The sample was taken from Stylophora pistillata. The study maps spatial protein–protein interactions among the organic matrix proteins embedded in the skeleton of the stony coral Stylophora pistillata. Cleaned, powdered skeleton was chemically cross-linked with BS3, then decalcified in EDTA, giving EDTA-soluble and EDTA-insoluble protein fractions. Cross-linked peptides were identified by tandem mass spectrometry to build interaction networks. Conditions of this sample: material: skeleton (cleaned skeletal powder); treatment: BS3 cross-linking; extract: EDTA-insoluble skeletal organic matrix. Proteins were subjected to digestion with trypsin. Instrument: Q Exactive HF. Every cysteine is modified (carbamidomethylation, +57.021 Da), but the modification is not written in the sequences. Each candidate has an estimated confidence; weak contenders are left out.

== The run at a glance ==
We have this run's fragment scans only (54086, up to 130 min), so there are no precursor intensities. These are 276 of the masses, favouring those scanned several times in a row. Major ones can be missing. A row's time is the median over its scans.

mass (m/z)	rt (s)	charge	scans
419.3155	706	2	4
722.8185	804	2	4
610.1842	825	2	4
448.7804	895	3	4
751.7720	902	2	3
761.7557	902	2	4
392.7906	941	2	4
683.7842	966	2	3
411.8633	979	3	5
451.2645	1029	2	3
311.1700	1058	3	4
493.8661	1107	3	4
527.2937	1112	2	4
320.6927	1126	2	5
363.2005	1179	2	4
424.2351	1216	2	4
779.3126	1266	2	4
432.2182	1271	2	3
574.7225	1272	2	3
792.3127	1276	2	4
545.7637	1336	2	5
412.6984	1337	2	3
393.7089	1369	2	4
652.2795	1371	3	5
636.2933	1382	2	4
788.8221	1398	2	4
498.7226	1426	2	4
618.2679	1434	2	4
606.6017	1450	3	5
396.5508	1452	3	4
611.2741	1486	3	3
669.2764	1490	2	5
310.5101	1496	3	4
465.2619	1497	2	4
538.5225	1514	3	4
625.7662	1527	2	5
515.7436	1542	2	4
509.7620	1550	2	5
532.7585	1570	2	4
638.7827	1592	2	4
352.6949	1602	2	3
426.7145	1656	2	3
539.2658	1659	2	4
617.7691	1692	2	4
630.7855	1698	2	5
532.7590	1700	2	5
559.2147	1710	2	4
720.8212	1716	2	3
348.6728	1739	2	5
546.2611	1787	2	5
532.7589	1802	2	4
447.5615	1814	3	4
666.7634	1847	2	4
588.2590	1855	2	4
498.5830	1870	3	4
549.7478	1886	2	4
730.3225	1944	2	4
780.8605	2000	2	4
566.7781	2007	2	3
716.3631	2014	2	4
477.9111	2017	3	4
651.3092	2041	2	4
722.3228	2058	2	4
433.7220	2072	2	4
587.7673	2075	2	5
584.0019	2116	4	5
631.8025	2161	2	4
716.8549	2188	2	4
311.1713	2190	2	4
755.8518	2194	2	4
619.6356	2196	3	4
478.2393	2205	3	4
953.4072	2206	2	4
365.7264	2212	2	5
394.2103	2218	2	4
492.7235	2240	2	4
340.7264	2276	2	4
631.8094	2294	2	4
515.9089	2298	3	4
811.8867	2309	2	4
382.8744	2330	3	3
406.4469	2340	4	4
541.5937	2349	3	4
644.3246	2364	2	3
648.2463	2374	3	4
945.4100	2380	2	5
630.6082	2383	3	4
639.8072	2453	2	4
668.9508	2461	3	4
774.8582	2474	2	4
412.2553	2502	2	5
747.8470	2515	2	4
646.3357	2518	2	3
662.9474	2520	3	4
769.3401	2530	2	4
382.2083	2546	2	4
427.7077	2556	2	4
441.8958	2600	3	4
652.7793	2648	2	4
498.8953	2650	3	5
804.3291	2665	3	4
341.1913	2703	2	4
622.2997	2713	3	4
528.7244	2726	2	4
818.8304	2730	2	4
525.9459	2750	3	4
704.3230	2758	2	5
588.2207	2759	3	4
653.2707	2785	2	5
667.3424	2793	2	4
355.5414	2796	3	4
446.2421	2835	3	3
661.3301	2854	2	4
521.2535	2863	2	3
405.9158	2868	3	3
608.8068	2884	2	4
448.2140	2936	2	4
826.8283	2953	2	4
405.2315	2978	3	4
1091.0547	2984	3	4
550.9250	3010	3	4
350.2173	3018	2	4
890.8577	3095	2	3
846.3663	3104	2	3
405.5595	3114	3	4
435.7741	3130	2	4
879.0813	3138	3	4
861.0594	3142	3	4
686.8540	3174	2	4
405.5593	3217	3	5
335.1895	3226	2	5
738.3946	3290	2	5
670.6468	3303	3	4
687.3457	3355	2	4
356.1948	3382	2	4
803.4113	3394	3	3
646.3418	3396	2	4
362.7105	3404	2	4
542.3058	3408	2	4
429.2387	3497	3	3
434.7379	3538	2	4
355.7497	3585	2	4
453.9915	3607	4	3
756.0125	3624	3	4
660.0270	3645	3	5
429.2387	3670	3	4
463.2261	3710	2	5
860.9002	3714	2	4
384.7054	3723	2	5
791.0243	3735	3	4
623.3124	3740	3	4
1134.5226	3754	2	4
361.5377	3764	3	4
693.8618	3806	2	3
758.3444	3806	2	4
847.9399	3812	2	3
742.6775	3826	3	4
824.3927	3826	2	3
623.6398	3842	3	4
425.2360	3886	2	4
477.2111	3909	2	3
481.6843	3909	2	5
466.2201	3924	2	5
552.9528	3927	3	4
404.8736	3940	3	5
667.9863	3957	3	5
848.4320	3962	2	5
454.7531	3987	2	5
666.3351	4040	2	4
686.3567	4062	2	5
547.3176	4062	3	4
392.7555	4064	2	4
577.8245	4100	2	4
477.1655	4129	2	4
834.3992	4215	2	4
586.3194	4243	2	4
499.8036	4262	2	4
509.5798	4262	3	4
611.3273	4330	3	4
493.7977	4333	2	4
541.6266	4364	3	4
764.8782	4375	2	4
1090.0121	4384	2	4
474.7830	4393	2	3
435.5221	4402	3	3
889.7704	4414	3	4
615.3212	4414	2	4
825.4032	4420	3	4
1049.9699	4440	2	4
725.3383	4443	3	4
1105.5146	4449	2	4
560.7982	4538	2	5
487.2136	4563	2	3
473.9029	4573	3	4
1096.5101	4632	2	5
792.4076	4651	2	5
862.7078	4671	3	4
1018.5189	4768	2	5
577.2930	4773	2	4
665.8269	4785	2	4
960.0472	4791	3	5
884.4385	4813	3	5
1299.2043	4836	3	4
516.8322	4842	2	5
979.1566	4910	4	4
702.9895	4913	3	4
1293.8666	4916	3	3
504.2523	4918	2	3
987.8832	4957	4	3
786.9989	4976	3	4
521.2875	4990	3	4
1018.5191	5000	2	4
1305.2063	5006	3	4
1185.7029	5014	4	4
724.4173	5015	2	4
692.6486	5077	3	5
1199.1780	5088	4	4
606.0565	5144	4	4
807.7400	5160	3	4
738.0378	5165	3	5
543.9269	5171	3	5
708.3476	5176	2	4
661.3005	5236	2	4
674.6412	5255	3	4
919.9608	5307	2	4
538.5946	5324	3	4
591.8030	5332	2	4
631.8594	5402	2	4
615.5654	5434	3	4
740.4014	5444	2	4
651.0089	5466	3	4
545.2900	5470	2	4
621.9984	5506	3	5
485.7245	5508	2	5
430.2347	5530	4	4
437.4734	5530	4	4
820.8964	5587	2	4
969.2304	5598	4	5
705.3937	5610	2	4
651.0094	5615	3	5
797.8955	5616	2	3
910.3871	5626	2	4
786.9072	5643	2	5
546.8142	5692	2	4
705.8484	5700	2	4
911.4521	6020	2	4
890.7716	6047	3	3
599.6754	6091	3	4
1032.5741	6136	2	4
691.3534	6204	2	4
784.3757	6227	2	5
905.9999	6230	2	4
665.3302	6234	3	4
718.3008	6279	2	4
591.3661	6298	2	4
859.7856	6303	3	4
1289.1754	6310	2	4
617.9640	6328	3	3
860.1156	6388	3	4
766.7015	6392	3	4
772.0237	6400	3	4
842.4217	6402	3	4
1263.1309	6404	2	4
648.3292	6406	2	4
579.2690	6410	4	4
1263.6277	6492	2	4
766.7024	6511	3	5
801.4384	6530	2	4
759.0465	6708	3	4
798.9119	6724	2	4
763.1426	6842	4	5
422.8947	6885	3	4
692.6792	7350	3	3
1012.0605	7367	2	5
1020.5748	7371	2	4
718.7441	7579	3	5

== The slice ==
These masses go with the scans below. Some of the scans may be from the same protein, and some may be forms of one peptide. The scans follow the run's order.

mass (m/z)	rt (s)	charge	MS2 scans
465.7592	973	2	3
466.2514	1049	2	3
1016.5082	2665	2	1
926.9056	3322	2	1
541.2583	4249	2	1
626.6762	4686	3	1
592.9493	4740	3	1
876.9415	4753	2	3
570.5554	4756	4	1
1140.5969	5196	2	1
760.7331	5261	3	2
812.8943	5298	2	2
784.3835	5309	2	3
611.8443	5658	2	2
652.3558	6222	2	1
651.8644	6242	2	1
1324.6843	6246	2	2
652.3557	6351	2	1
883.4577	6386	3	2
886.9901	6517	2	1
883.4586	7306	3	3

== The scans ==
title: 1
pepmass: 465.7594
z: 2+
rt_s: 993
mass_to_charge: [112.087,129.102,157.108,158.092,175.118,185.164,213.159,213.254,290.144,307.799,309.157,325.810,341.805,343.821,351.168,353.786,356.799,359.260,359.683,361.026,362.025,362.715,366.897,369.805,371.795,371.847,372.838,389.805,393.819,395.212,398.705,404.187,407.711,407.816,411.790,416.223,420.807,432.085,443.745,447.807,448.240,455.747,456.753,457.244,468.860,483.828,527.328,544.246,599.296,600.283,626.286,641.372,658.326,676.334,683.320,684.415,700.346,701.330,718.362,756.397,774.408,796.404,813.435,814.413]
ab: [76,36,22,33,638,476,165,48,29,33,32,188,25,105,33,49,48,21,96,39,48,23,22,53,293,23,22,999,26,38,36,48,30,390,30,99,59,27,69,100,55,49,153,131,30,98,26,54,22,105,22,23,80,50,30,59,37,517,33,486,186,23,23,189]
Labelled peaks:
112.087 R-NH3 immonium
157.108 y1-H2O
158.092 y1-NH3
175.118 y1
185.164 a2
213.159 b2
290.144 y2
309.157 y5++
351.168 y6-NH3++
359.683 y6++
404.187 y3
407.711 y7-NH3++
416.223 y7++
456.753 p-H2O++
457.244 p-NH3++
527.328 b5
599.296 y5-H2O
600.283 y5-NH3
641.372 b6
700.346 y6-H2O
701.330 y6-NH3
718.362 y6
756.397 b7
813.435 y7-H2O
814.413 y7-NH3
Candidates, best first:
#1 VLTGRNDR (prob. 98%)
From: Matrilin-3 (MATN3, A0A2B4SV97)

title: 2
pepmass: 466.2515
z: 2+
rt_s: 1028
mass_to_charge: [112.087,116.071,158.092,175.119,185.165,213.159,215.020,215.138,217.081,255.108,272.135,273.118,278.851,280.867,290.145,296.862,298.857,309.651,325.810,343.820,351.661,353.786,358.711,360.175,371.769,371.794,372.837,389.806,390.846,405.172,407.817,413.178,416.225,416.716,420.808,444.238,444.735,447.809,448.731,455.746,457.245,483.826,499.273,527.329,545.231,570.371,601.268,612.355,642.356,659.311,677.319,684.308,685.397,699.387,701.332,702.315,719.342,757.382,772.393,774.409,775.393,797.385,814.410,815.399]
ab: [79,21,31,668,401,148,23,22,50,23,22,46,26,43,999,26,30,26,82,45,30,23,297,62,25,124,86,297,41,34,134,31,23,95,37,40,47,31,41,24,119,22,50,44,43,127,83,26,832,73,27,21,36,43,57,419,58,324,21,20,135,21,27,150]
Against scan 1, the neutral mass is about 0.98 Da heavier. The peaks in common include that scan's b2, b5, y1 and y2. Moved by the same mass, divided by the ion's charge: that scan's b6 to 642.356, b7 to 757.382, y3 to 405.172, y5++ to 309.651, y6 to 719.342.
Labelled peaks:
112.087 R-NH3 immonium
158.092 y1-NH3
175.119 y1
185.165 a2
213.159 b2
215.138 LT internal
272.135 y2-H2O
273.118 y2-NH3
290.145 y2
309.651 y5++
351.661 y6-NH3++
360.175 y6++
405.172 y3
416.716 y7++
457.245 p-H2O++
527.329 b5
601.268 y5-NH3
642.356 b6
701.332 y6-H2O
702.315 y6-NH3
719.342 y6
757.382 b7
814.410 y7-H2O
815.399 y7-NH3
Candidates, best first:
#1 VLTGRN[+0.9840]DR (prob. 99%)
From: Matrilin-3 (MATN3, A0A2B4SV97)

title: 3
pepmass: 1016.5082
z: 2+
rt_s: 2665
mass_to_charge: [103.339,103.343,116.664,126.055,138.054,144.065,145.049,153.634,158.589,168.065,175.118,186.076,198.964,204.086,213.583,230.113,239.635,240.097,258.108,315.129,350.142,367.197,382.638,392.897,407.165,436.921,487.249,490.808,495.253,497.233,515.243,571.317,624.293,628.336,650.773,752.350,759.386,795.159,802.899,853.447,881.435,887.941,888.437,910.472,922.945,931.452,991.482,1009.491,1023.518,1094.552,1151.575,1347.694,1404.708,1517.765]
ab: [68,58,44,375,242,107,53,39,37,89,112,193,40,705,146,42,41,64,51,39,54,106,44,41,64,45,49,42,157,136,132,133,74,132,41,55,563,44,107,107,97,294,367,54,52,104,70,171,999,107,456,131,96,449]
Labelled peaks: -
Candidates, best first: not identified

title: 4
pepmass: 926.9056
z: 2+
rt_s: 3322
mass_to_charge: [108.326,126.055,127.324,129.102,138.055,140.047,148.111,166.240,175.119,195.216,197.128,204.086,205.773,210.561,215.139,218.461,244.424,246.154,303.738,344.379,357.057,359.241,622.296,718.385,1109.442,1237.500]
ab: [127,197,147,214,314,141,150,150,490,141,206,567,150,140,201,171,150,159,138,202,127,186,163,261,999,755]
Labelled peaks: -
Candidates, best first: no peptide assigned

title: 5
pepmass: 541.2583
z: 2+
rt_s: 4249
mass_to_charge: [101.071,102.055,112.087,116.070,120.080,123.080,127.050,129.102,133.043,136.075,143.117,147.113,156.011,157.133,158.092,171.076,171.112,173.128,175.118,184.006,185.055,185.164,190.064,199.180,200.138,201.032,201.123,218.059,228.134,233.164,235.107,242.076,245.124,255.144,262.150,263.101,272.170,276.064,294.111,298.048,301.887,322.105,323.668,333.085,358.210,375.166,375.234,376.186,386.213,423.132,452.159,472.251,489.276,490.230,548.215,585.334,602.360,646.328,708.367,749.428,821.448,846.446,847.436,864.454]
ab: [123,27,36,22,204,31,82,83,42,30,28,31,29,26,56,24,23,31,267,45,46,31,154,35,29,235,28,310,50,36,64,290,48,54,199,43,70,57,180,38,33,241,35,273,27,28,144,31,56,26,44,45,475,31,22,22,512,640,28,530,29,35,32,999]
Labelled peaks:
112.087 R-NH3 immonium
120.080 F immonium
133.043 C(cam) immonium
158.092 y1-NH3
173.128 LS-CO internal
175.118 y1
190.064 a2
200.138 LN-CO internal
201.123 LS internal
218.059 b2
228.134 LN internal
235.107 DF-CO internal
245.124 y2-NH3
262.150 y2
263.101 DF internal
276.064 CD internal
333.085 b3
358.210 y3-NH3
375.234 y3
376.186 DFL internal
423.132 CDF internal
472.251 y4-NH3
489.276 y4
490.230 DFLN internal
585.334 y5-NH3
602.360 y5
749.428 y6
846.446 y7-H2O
847.436 y7-NH3
864.454 y7
Candidates, best first:
#1 GCDFLNLSR (prob. 99%)
From: Deleted in malignant brain tumors 1 protein (Dmbt1, A0A2B4SY77)

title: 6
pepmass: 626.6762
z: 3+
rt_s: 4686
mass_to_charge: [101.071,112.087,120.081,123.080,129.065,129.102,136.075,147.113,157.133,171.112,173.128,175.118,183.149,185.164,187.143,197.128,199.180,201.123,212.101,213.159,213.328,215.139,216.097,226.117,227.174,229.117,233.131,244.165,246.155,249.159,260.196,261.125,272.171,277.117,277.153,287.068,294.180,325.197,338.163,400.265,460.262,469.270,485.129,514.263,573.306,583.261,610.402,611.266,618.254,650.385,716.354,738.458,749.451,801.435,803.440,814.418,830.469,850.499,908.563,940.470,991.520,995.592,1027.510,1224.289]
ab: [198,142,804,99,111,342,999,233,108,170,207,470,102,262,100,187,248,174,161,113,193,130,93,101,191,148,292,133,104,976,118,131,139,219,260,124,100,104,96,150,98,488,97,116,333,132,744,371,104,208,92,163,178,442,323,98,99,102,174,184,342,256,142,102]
Labelled peaks:
101.071 Q immonium
112.087 R-NH3 immonium
120.081 F immonium
129.102 y1-H2O
136.075 Y immonium
147.113 y1
244.165 y2
249.159 a2
277.153 b2
400.265 y3
610.402 y5
738.458 y6
801.435 y14++
908.563 y8
995.592 y9
Candidates, best first:
#1 YLFETTQSGLQPIRPK (prob. 99%)
From: Brain-specific angiogenesis inhibitor 3 (BAI3, A0A2B4SXN2)

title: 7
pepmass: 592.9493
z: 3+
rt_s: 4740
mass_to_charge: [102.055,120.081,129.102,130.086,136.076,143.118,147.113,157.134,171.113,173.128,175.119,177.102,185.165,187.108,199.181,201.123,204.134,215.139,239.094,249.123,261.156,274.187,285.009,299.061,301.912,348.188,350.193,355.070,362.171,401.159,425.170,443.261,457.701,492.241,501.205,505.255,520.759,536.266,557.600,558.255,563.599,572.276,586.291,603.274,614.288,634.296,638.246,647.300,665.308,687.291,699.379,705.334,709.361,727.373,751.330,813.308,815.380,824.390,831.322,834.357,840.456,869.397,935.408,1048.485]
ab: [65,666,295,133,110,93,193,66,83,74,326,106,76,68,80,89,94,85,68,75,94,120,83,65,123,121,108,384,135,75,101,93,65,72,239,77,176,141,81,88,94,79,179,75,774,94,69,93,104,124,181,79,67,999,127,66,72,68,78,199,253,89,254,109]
Labelled peaks: -
Candidates, best first: none found

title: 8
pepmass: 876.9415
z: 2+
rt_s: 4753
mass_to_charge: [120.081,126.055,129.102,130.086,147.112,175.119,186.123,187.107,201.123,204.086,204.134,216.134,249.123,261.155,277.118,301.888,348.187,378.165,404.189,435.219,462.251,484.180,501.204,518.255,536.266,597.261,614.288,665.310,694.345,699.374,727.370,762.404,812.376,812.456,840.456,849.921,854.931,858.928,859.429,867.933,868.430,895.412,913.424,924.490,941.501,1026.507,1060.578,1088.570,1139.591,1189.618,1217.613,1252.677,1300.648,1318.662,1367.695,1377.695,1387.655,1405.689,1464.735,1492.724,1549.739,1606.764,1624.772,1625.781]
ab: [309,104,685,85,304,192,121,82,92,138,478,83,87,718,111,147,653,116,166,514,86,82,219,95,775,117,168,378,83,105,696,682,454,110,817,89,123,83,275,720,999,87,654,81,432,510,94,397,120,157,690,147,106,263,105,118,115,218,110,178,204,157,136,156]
Labelled peaks:
120.081 F immonium
129.102 y1-H2O
130.086 y1-NH3
147.112 y1
186.123 y2-H2O
187.107 y2-NH3
204.134 y2
249.123 TF internal
261.155 y3
277.118 FE internal
348.187 y4
378.165 TFE internal
435.219 y5
462.251 b8-H2O++
484.180 b4-NH3
501.204 b4
518.255 y6-H2O
536.266 y6
597.261 b5-NH3
614.288 b5
665.310 y7
694.345 b12-H2O++
699.374 a6
727.370 b6
762.404 y14++
812.376 y8
812.456 a7
840.456 b7
867.933 p-H2O++
868.430 p-NH3++
895.412 y9-H2O
913.424 y9
941.501 b8
1026.507 y10
1060.578 a9
1088.570 b9
1139.591 y11
1189.618 a10
1217.613 b10
1252.677 y12
1300.648 b11-H2O
1318.662 b11
1367.695 y13
1377.695 a12
1405.689 b12
1464.735 a13
1492.724 b13
1549.739 b14
1606.764 b15
Candidates, best first:
#1 NDRDLILTFETSSGGK (prob. 99%)
From: Matrilin-3 (MATN3, A0A2B4SV97)

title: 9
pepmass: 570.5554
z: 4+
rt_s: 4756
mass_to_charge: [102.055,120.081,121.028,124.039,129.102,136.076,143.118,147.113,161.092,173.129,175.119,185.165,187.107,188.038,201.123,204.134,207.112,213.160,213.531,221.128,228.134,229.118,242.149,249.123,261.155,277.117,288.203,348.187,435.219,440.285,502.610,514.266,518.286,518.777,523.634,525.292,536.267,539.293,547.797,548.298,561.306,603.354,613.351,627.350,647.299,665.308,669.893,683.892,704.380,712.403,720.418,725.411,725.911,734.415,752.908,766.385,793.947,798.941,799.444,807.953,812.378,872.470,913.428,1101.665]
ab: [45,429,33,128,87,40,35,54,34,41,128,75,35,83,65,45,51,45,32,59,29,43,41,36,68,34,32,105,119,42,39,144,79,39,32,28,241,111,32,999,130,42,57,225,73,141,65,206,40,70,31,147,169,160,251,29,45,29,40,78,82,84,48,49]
Compared with scan 8, the neutral mass is about 526.32 Da heavier. The peaks in common include that scan's y2, y3, y4, y5, y6, y7, y8 and y9.
Labelled peaks:
102.055 E immonium
120.081 F immonium
129.102 y1-H2O
147.113 y1
185.165 a2
187.107 y2-NH3
201.123 DL-CO internal
204.134 y2
213.160 b2
221.128 TF-CO internal
229.118 DL internal
249.123 TF internal
261.155 y3
277.117 FE internal
348.187 y4
435.219 y5
514.266 b9++
536.267 y6
627.350 b11++
647.299 y7-H2O
665.308 y7
683.892 b12++
725.411 b13-H2O++
725.911 b13-H2O++ M+1
734.415 b13++
798.941 b14-H2O++
799.444 b14-NH3++
807.953 b14++
812.378 y8
872.470 b15++
913.428 y9
Candidates, best first:
#1 VLTGRNDRDLILTFETSSGGK (prob. 99%)
From: Matrilin-3 (MATN3, A0A2B4SV97)

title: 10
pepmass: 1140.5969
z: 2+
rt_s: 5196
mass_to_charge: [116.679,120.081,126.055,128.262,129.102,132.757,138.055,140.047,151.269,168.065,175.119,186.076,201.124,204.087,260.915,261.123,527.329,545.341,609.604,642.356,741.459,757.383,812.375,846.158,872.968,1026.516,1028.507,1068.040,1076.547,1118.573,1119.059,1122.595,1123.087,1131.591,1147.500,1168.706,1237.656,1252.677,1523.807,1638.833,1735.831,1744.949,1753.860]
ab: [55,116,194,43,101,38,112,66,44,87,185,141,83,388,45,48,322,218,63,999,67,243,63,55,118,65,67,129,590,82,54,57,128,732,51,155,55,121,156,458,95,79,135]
Against scan 2, the neutral mass is about 1348.69 Da heavier. Shared peaks include that scan's b5, b6 and b7. Shifted by that mass: that scan's y1 to 1523.807 (y14 here), y2 to 1638.833 (y15 here), y3 to 1753.860 (y16 here).
Labelled peaks:
120.081 F immonium
129.102 y1-H2O
527.329 b5
642.356 b6
757.383 b7
812.375 y8
872.968 b15++
1026.516 y10
1028.507 b9
1131.591 p-H2O++
1237.656 b11-NH3
1252.677 y12
1523.807 y14
1638.833 y15
1753.860 y16
Candidates, best first:
#1 VLTGRN[+0.9840]DRDLILTFETSSGGK (prob. 90%)
From: Matrilin-3 (MATN3, A0A2B4SV97)

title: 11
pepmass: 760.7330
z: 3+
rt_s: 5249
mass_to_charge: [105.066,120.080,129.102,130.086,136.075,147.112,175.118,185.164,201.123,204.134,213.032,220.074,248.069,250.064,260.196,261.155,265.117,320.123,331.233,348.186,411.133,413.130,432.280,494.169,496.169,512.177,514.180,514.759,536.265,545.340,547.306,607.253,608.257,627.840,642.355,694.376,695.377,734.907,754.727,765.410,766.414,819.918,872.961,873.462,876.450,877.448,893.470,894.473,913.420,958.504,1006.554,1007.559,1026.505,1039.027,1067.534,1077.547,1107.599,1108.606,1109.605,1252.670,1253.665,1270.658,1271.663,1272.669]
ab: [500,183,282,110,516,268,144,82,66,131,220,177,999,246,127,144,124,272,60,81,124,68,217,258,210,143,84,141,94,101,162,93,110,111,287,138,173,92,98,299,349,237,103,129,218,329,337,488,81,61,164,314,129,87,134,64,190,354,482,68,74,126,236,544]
Same neutral mass as scan 10, at another charge. The peaks in common include that scan's b6, b15++, y10 and y12.
Labelled peaks:
120.080 F immonium
129.102 y1-H2O
130.086 y1-NH3
147.112 y1
185.164 a2
204.134 y2
261.155 y3
348.186 y4
514.759 b9++
536.265 y6
627.840 b11++
642.355 b6
734.907 b13++
754.727 p-H2O+++
819.918 y15++
872.961 b15++
873.462 b15++ M+1
913.420 y9
1026.505 y10
1039.027 b19++
1067.534 b20++
1252.670 y12
1253.665 y12 M+1
Candidates, best first:
#1 VLTGRN[+0.9840]DRDLILTFETSSGGK (prob. 98%)
From: Matrilin-3 (MATN3, A0A2B4SV97)

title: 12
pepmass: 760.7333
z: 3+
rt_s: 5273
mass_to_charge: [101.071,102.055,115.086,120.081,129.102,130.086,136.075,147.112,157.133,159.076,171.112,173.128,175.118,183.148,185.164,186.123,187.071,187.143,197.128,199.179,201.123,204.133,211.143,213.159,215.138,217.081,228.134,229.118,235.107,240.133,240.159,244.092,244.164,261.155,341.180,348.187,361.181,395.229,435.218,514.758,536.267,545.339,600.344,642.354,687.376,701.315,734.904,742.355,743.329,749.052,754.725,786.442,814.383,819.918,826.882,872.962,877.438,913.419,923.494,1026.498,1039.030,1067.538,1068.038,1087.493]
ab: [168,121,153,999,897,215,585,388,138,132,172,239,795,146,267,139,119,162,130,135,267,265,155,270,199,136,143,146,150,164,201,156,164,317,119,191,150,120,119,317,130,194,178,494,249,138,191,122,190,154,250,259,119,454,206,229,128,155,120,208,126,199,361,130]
Same precursor as scan 11 and at about the same time. Shared peaks include scan 11's y1, y2, y3, y4, y6, y9, y10 and y15++.
Labelled peaks:
102.055 E immonium
120.081 F immonium
129.102 y1-H2O
130.086 y1-NH3
147.112 y1
159.076 TG internal
185.164 a2
186.123 y2-H2O
187.143 LT-CO internal
197.128 LT-H2O internal
201.123 DL-CO internal
204.133 y2
213.159 b2
215.138 LT internal
229.118 DL internal
261.155 y3
348.187 y4
435.218 y5
514.758 b9++
536.267 y6
642.354 b6
734.904 b13++
754.725 p-H2O+++
819.918 y15++
872.962 b15++
877.438 y16++
913.419 y9
923.494 b16++
1026.498 y10
1039.030 b19++
1067.538 b20++
1068.038 b20++ M+1
Candidates, best first:
#1 VLTGRN[+0.9840]DRDLILTFETSSGGK (prob. 98%)
From: Matrilin-3 (MATN3, A0A2B4SV97)

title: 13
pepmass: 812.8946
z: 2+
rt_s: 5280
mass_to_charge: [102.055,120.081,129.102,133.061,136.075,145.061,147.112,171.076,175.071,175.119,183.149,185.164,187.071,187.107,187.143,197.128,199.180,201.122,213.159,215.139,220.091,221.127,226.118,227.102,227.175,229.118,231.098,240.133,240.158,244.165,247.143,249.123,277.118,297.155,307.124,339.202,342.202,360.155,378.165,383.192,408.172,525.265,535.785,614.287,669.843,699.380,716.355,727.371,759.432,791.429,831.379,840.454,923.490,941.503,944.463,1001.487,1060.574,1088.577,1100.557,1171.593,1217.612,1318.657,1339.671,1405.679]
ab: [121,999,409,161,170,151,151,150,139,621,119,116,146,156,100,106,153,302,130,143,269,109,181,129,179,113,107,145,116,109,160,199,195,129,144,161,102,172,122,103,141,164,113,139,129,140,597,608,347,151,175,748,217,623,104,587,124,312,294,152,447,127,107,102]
Relative to scan 8, this peptide measures about 128.09 Da lighter. Recurring here: that scan's b5, b6, b7, b8, b9, b10, b11 and b12. Moved by the same mass: scan 8's y3 to 133.061 (y2 here), y4 to 220.091 (y3 here), y5 to 307.124 (y4 here), y6 to 408.172 (y5 here).
Labelled peaks:
102.055 E immonium
120.081 F immonium
133.061 y2
220.091 y3
307.124 y4
342.202 DLI internal
360.155 TFE-H2O internal
378.165 TFE internal
408.172 y5
535.785 b9-H2O++
614.287 b5
699.380 a6
727.371 b6
840.454 b7
923.490 b8-H2O
941.503 b8
1060.574 a9
1088.577 b9
1217.612 b10
1318.657 b11
1405.679 b12
Candidates, best first:
#1 NDRDLILTFETSSGG (prob. 99%)
From: Matrilin-3 (MATN3, A0A2B4SV97)

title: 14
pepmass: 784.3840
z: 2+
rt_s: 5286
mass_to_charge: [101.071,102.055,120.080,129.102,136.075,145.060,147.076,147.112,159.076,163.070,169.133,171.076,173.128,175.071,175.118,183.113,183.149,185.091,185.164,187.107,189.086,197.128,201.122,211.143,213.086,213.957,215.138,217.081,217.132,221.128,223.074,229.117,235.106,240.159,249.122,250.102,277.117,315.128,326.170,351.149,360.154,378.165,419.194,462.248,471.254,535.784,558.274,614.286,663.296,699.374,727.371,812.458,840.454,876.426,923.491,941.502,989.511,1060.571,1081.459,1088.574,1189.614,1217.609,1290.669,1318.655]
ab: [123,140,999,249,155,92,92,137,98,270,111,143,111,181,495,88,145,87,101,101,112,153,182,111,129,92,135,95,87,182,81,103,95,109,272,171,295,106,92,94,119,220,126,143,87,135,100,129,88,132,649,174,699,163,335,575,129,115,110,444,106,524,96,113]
Against scan 13, the neutral mass is about 57.02 Da lighter. The peaks in common include scan 13's b5, b6, b7, b8, b9, b10 and b11. Shifted by that mass: that scan's y3 to 163.070 (y2 here), y4 to 250.102 (y3 here), y5 to 351.149 (y4 here).
Labelled peaks:
102.055 E immonium
120.080 F immonium
145.060 y2-H2O
147.076 SS-CO internal
163.070 y2
171.076 TS-H2O internal
175.071 SS internal
189.086 TS internal
197.128 LT-H2O internal
201.122 DL-CO internal
215.138 LT internal
221.128 TF-CO internal
229.117 DL internal
249.122 TF internal
250.102 y3
277.117 FE internal
351.149 y4
360.154 TFE-H2O internal
378.165 TFE internal
462.248 b8-H2O++
471.254 b8++
535.784 b9-H2O++
614.286 b5
699.374 a6
727.371 b6
812.458 a7
840.454 b7
923.491 b8-H2O
941.502 b8
1060.571 a9
1088.574 b9
1189.614 a10
1217.609 b10
1290.669 a11
1318.655 b11
Candidates, best first:
#1 NDRDLILTFETSSG (prob. 99%)
From: Matrilin-3 (MATN3, A0A2B4SV97)

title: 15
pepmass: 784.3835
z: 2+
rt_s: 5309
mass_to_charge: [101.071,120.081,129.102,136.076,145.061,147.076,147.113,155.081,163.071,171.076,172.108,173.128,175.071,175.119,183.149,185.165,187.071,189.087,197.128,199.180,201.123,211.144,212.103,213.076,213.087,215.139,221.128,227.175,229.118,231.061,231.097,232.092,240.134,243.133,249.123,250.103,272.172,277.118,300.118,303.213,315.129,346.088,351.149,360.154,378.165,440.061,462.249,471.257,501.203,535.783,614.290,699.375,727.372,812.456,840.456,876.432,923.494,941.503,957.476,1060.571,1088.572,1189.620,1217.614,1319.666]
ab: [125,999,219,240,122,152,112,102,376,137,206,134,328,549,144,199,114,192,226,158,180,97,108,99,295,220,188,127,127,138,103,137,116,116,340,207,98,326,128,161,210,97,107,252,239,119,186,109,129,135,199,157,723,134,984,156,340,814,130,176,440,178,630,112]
Same precursor as scan 14 and at about the same time. Shared peaks include that scan's b7, b8, b8++, b9, b10, y2, y3 and y4.
Labelled peaks:
120.081 F immonium
145.061 y2-H2O
147.076 SS-CO internal
163.071 y2
171.076 TS-H2O internal
175.071 SS internal
189.087 TS internal
197.128 LT-H2O internal
199.180 LI-CO internal
201.123 DL-CO internal
213.087 ET-H2O internal
215.139 LT internal
221.128 TF-CO internal
227.175 LI internal
229.118 DL internal
231.097 ET internal
232.092 y3-H2O
249.123 TF internal
250.103 y3
277.118 FE internal
351.149 y4
360.154 TFE-H2O internal
378.165 TFE internal
462.249 b8-H2O++
471.257 b8++
501.203 b4
535.783 b9-H2O++
614.290 b5
699.375 a6
727.372 b6
812.456 a7
840.456 b7
923.494 b8-H2O
941.503 b8
1060.571 a9
1088.572 b9
1189.620 a10
1217.614 b10
Candidates, best first:
#1 NDRDLILTFETSSG (prob. 99%)
From: Matrilin-3 (MATN3, A0A2B4SV97)

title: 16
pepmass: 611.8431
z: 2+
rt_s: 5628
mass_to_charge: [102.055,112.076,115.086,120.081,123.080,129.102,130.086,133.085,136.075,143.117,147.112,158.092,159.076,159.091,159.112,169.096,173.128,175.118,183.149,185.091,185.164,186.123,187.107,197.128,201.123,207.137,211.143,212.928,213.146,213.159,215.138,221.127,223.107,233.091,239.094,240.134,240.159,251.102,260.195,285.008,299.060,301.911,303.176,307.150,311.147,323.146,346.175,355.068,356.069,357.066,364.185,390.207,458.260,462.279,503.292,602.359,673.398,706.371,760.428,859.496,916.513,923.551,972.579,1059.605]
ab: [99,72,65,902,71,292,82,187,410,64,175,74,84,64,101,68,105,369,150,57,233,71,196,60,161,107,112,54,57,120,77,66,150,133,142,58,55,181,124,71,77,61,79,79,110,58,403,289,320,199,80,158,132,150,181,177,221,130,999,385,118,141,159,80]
Labelled peaks:
136.075 Y immonium
158.092 y1-NH3
159.076 SA internal
159.112 VS-CO internal
169.096 VS-H2O internal
173.128 SL-CO internal
175.118 y1
185.164 LV-CO internal
187.107 VS internal
201.123 SL internal
213.159 LV internal
223.107 a2
233.091 b2-H2O
251.102 b2
303.176 y3
346.175 b3-H2O
364.185 b3
390.207 y4
503.292 y5
602.359 y6
673.398 y7
760.428 y8
859.496 y9
972.579 y10
1059.605 y11
Candidates, best first:
#1 YSLVSAVLSGAR (prob. 99%)
From: Uncharacterized protein (AWC38_SpisGene4247, A0A2B4SR76)

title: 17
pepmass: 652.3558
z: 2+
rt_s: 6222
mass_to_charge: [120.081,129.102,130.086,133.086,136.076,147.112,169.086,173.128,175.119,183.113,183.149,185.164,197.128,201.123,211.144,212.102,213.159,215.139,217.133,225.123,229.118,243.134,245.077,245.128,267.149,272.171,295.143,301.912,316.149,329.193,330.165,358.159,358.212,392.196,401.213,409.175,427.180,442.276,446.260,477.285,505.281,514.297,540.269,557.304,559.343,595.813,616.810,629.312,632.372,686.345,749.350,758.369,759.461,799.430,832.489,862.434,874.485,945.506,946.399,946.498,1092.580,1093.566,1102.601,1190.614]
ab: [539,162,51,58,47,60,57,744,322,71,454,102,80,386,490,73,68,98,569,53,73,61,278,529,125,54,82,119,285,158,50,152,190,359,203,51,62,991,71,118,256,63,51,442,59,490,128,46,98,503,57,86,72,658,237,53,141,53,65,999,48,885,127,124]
Labelled peaks:
120.081 F immonium
175.119 y1
183.149 a2
201.123 N[+0.9840]L-CO internal
211.144 b2
215.139 LE-CO internal
217.133 PF-CO internal
225.123 LE-H2O internal
229.118 N[+0.9840]L internal
243.134 LE internal
245.077 EN[+0.9840] internal
245.128 PF internal
267.149 FF-CO internal
272.171 y2
295.143 FF internal
329.193 y3
358.159 LEN[+0.9840] internal
358.212 b3
392.196 PFF internal
442.276 y4
477.285 a4
505.281 b4
557.304 y5
595.813 y10++
686.345 y6
749.350 PFFLEN[+0.9840] internal
799.430 y7
862.434 b7
946.498 y8
1093.566 y9
1190.614 y10
Candidates, best first:
#1 LPFFLEN[+0.9840]LGPR (prob. 95%)
From: DUF885 domain-containing protein (AWC38_SpisGene3394, A0A2B4STB7)

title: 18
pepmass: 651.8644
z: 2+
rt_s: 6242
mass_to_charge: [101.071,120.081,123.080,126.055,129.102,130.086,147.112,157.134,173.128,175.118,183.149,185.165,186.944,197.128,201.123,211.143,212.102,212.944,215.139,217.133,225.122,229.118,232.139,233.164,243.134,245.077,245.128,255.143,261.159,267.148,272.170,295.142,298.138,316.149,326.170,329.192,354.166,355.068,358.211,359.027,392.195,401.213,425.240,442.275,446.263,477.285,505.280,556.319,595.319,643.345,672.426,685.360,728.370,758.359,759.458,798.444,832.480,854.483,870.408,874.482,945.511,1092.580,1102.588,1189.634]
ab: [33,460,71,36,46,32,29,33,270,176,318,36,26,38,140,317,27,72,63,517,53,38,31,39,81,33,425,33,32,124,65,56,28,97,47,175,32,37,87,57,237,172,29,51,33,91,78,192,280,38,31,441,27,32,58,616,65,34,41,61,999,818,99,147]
Relative to scan 17, the neutral mass is about 0.98 Da lighter. Shared peaks include scan 17's b2, b3, b4, y1, y2, y3 and y4. Moved by the same mass: scan 17's y5 to 556.319, y6 to 685.360, y7 to 798.444, y8 to 945.511, y9 to 1092.580.
Labelled peaks:
120.081 F immonium
175.118 y1
183.149 a2
211.143 b2
215.139 LE-CO internal
217.133 PF-CO internal
225.122 LE-H2O internal
233.164 FL-CO internal
243.134 LE internal
245.128 PF internal
255.143 y2-NH3
261.159 FL internal
267.148 FF-CO internal
272.170 y2
295.142 FF internal
329.192 y3
358.211 b3
392.195 PFF internal
442.275 y4
477.285 a4
505.280 b4
556.319 y5
595.319 y10++
643.345 p-NH3++
685.360 y6
798.444 y7
945.511 y8
1092.580 y9
1189.634 y10
Candidates, best first:
#1 LPFFLENLGPR (prob. 75%)
#2 IPFFLENLGPR (prob. 25%)
Mass alone cannot separate the I and L versions.
From: DUF885 domain-containing protein (AWC38_SpisGene3394, A0A2B4STB7)

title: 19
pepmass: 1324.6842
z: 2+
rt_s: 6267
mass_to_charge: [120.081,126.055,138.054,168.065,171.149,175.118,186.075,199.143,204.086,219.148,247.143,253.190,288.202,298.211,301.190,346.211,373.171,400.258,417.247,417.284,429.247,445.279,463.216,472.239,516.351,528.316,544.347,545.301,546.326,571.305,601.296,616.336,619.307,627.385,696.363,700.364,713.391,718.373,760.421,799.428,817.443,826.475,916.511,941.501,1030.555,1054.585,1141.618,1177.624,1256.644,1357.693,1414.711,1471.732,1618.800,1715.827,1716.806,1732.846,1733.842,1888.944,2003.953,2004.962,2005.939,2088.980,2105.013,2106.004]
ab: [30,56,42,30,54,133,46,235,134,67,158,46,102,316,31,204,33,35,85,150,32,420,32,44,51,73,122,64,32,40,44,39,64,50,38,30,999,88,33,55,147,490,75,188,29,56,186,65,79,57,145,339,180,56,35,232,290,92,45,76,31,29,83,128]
Labelled peaks:
120.081 F immonium
171.149 a2
175.118 y1
199.143 b2
219.148 VF-CO internal
247.143 VF internal
288.202 y2
298.211 b3
346.211 VVF internal
373.171 VTDG internal
417.247 y3
417.284 a4
445.279 b4
463.216 FVTD internal
516.351 a5
544.347 b5
545.301 y4
616.336 y5
627.385 b6-H2O
696.363 y6-NH3
713.391 y6
760.421 b7
799.428 b8-H2O
817.443 b8
826.475 y7
916.511 b9
941.501 y8
1030.555 b10
1054.585 y9
1141.618 y10
1177.624 b11
1256.644 y11
1357.693 y12
1414.711 y13
1471.732 y14
1618.800 y15
1715.827 y16-NH3
1732.846 y16
1733.842 y16 M+1
1888.944 y18
2003.953 y19
2004.962 y19 M+1
2105.013 y20
2106.004 y20 M+1
Candidates, best first:
#1 VVVFVTDGVNFGGTDSLDLPAQELR (prob. 75%)

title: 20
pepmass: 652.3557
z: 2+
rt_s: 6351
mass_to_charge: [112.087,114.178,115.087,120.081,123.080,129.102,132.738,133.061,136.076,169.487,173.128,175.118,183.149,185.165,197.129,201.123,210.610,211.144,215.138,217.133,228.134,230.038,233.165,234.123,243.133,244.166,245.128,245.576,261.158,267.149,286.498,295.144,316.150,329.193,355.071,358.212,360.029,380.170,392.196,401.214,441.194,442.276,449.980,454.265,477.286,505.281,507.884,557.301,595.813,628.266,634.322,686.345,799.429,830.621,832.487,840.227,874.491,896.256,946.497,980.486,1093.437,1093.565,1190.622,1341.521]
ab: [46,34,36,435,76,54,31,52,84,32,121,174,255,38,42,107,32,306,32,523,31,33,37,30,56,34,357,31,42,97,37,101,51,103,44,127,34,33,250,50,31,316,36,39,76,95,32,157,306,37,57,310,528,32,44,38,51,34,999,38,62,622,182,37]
Same precursor as scan 17, but 2 min later. The peaks in common include scan 17's y4, y5, y6, y7, y8, y9, y10 and y10++.
Labelled peaks:
112.087 R-NH3 immonium
120.081 F immonium
175.118 y1
183.149 a2
211.144 b2
215.138 LE-CO internal
217.133 PF-CO internal
233.165 FL-CO internal
243.133 LE internal
245.128 PF internal
261.158 FL internal
267.149 FF-CO internal
295.144 FF internal
329.193 y3
358.212 b3
392.196 PFF internal
442.276 y4
477.286 a4
505.281 b4
557.301 y5
595.813 y10++
634.322 PFFLE internal
686.345 y6
799.429 y7
946.497 y8
1093.565 y9
1190.622 y10
Candidates, best first:
#1 LPFFLEN[+0.9840]LGPR (prob. 95%)
From: DUF885 domain-containing protein (AWC38_SpisGene3394, A0A2B4STB7)

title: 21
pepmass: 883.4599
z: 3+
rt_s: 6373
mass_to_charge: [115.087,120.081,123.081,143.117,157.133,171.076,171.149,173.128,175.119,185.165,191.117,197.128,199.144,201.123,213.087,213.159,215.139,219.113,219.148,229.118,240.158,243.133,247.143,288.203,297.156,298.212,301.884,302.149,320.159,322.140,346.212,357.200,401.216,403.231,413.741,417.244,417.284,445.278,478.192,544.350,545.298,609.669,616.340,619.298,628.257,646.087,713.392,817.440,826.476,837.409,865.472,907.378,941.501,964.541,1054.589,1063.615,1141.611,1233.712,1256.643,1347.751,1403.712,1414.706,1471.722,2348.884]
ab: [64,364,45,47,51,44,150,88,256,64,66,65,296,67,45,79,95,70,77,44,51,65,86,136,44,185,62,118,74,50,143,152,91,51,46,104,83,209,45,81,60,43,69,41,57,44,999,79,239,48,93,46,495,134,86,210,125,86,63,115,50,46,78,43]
Labelled peaks:
120.081 F immonium
171.149 a2
173.128 VT-CO internal
175.119 y1
199.144 b2
201.123 VT internal
215.139 EL-CO internal
219.148 VF-CO internal
229.118 LD internal
243.133 EL internal
247.143 VF internal
288.203 y2
297.156 PAQ internal
298.212 b3
346.212 VVF internal
357.200 y6++
413.741 y7++
417.244 y3
417.284 a4
445.278 b4
544.350 b5
545.298 y4
616.340 y5
713.392 y6
817.440 b8
826.476 y7
941.501 y8
1054.589 y9
1141.611 y10
1256.643 y11
1414.706 y13
1471.722 y14
Candidates, best first:
#1 VVVFVTDGVNFGGTDSLDLPAQELR (prob. 75%)

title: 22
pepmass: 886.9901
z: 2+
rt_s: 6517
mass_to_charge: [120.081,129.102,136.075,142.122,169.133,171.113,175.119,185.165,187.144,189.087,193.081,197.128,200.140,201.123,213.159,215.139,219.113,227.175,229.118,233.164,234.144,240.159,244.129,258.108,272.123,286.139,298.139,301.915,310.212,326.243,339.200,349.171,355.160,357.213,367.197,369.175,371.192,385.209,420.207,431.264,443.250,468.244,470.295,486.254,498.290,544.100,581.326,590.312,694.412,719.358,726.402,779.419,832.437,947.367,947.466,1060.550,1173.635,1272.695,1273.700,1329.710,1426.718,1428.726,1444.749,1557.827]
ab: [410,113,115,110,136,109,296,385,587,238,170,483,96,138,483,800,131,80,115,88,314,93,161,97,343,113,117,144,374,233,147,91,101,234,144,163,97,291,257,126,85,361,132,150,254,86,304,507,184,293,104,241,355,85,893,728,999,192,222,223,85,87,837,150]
Labelled peaks: -
Candidates, best first: no confident match

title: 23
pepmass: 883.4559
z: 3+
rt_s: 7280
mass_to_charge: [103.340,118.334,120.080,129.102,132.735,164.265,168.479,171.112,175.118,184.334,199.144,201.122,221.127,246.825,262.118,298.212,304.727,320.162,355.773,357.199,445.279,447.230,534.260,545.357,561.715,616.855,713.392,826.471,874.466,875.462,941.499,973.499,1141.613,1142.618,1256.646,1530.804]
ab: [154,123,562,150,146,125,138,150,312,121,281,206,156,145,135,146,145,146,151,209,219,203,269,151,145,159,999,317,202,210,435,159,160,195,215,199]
Labelled peaks:
120.080 F immonium
175.118 y1
199.144 b2
201.122 VT internal
262.118 NF internal
298.212 b3
357.199 y6++
445.279 b4
713.392 y6
826.471 y7
941.499 y8
1141.613 y10
1142.618 y10 M+1
1256.646 y11
Candidates, best first:
#1 VVVFVTDGVNFGGTDSLDLPAQELR (prob. 40%)

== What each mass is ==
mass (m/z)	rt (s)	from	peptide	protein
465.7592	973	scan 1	VLTGRNDR	MATN3
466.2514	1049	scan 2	VLTGRN[+0.9840]DR	MATN3
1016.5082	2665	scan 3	unknown	-
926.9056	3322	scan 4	unknown	-
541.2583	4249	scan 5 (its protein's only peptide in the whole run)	GCDFLNLSR	Dmbt1 (rests on one peptide)
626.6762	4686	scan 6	YLFETTQSGLQPIRPK	BAI3
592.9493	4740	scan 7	unknown	-
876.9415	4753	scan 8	NDRDLILTFETSSGGK	MATN3
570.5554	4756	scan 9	VLTGRNDRDLILTFETSSGGK	MATN3
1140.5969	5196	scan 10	VLTGRN[+0.9840]DRDLILTFETSSGGK	MATN3
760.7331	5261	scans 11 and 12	VLTGRN[+0.9840]DRDLILTFETSSGGK	MATN3
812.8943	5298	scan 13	NDRDLILTFETSSGG	MATN3
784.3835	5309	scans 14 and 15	NDRDLILTFETSSG	MATN3
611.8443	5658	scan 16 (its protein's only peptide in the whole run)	YSLVSAVLSGAR	Uncharacterized protein (A0A2B4SR76) (rests on one peptide)
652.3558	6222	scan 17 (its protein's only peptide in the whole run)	LPFFLEN[+0.9840]LGPR	DUF885 domain-containing protein (A0A2B4STB7) (rests on one peptide)
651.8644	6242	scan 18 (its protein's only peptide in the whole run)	LPFFLENLGPR (I or L uncertain)	DUF885 domain-containing protein (A0A2B4STB7) (rests on one peptide)
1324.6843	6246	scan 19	VVVFVTDGVNFGGTDSLDLPAQELR (uncertain)	-
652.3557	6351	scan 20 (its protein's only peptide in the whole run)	LPFFLEN[+0.9840]LGPR	DUF885 domain-containing protein (A0A2B4STB7) (rests on one peptide)
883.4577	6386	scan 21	VVVFVTDGVNFGGTDSLDLPAQELR (uncertain)	-
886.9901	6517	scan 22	unknown	-
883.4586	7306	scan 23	VVVFVTDGVNFGGTDSLDLPAQELR (only a guess)	-

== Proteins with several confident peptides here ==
- Scans 1, 2, 8, 9, 10, 11, 12, 13, 14 and 15: 5 peptides of Matrilin-3 (MATN3, A0A2B4SV97). These scans cover residues 187-207 of its 273 residues.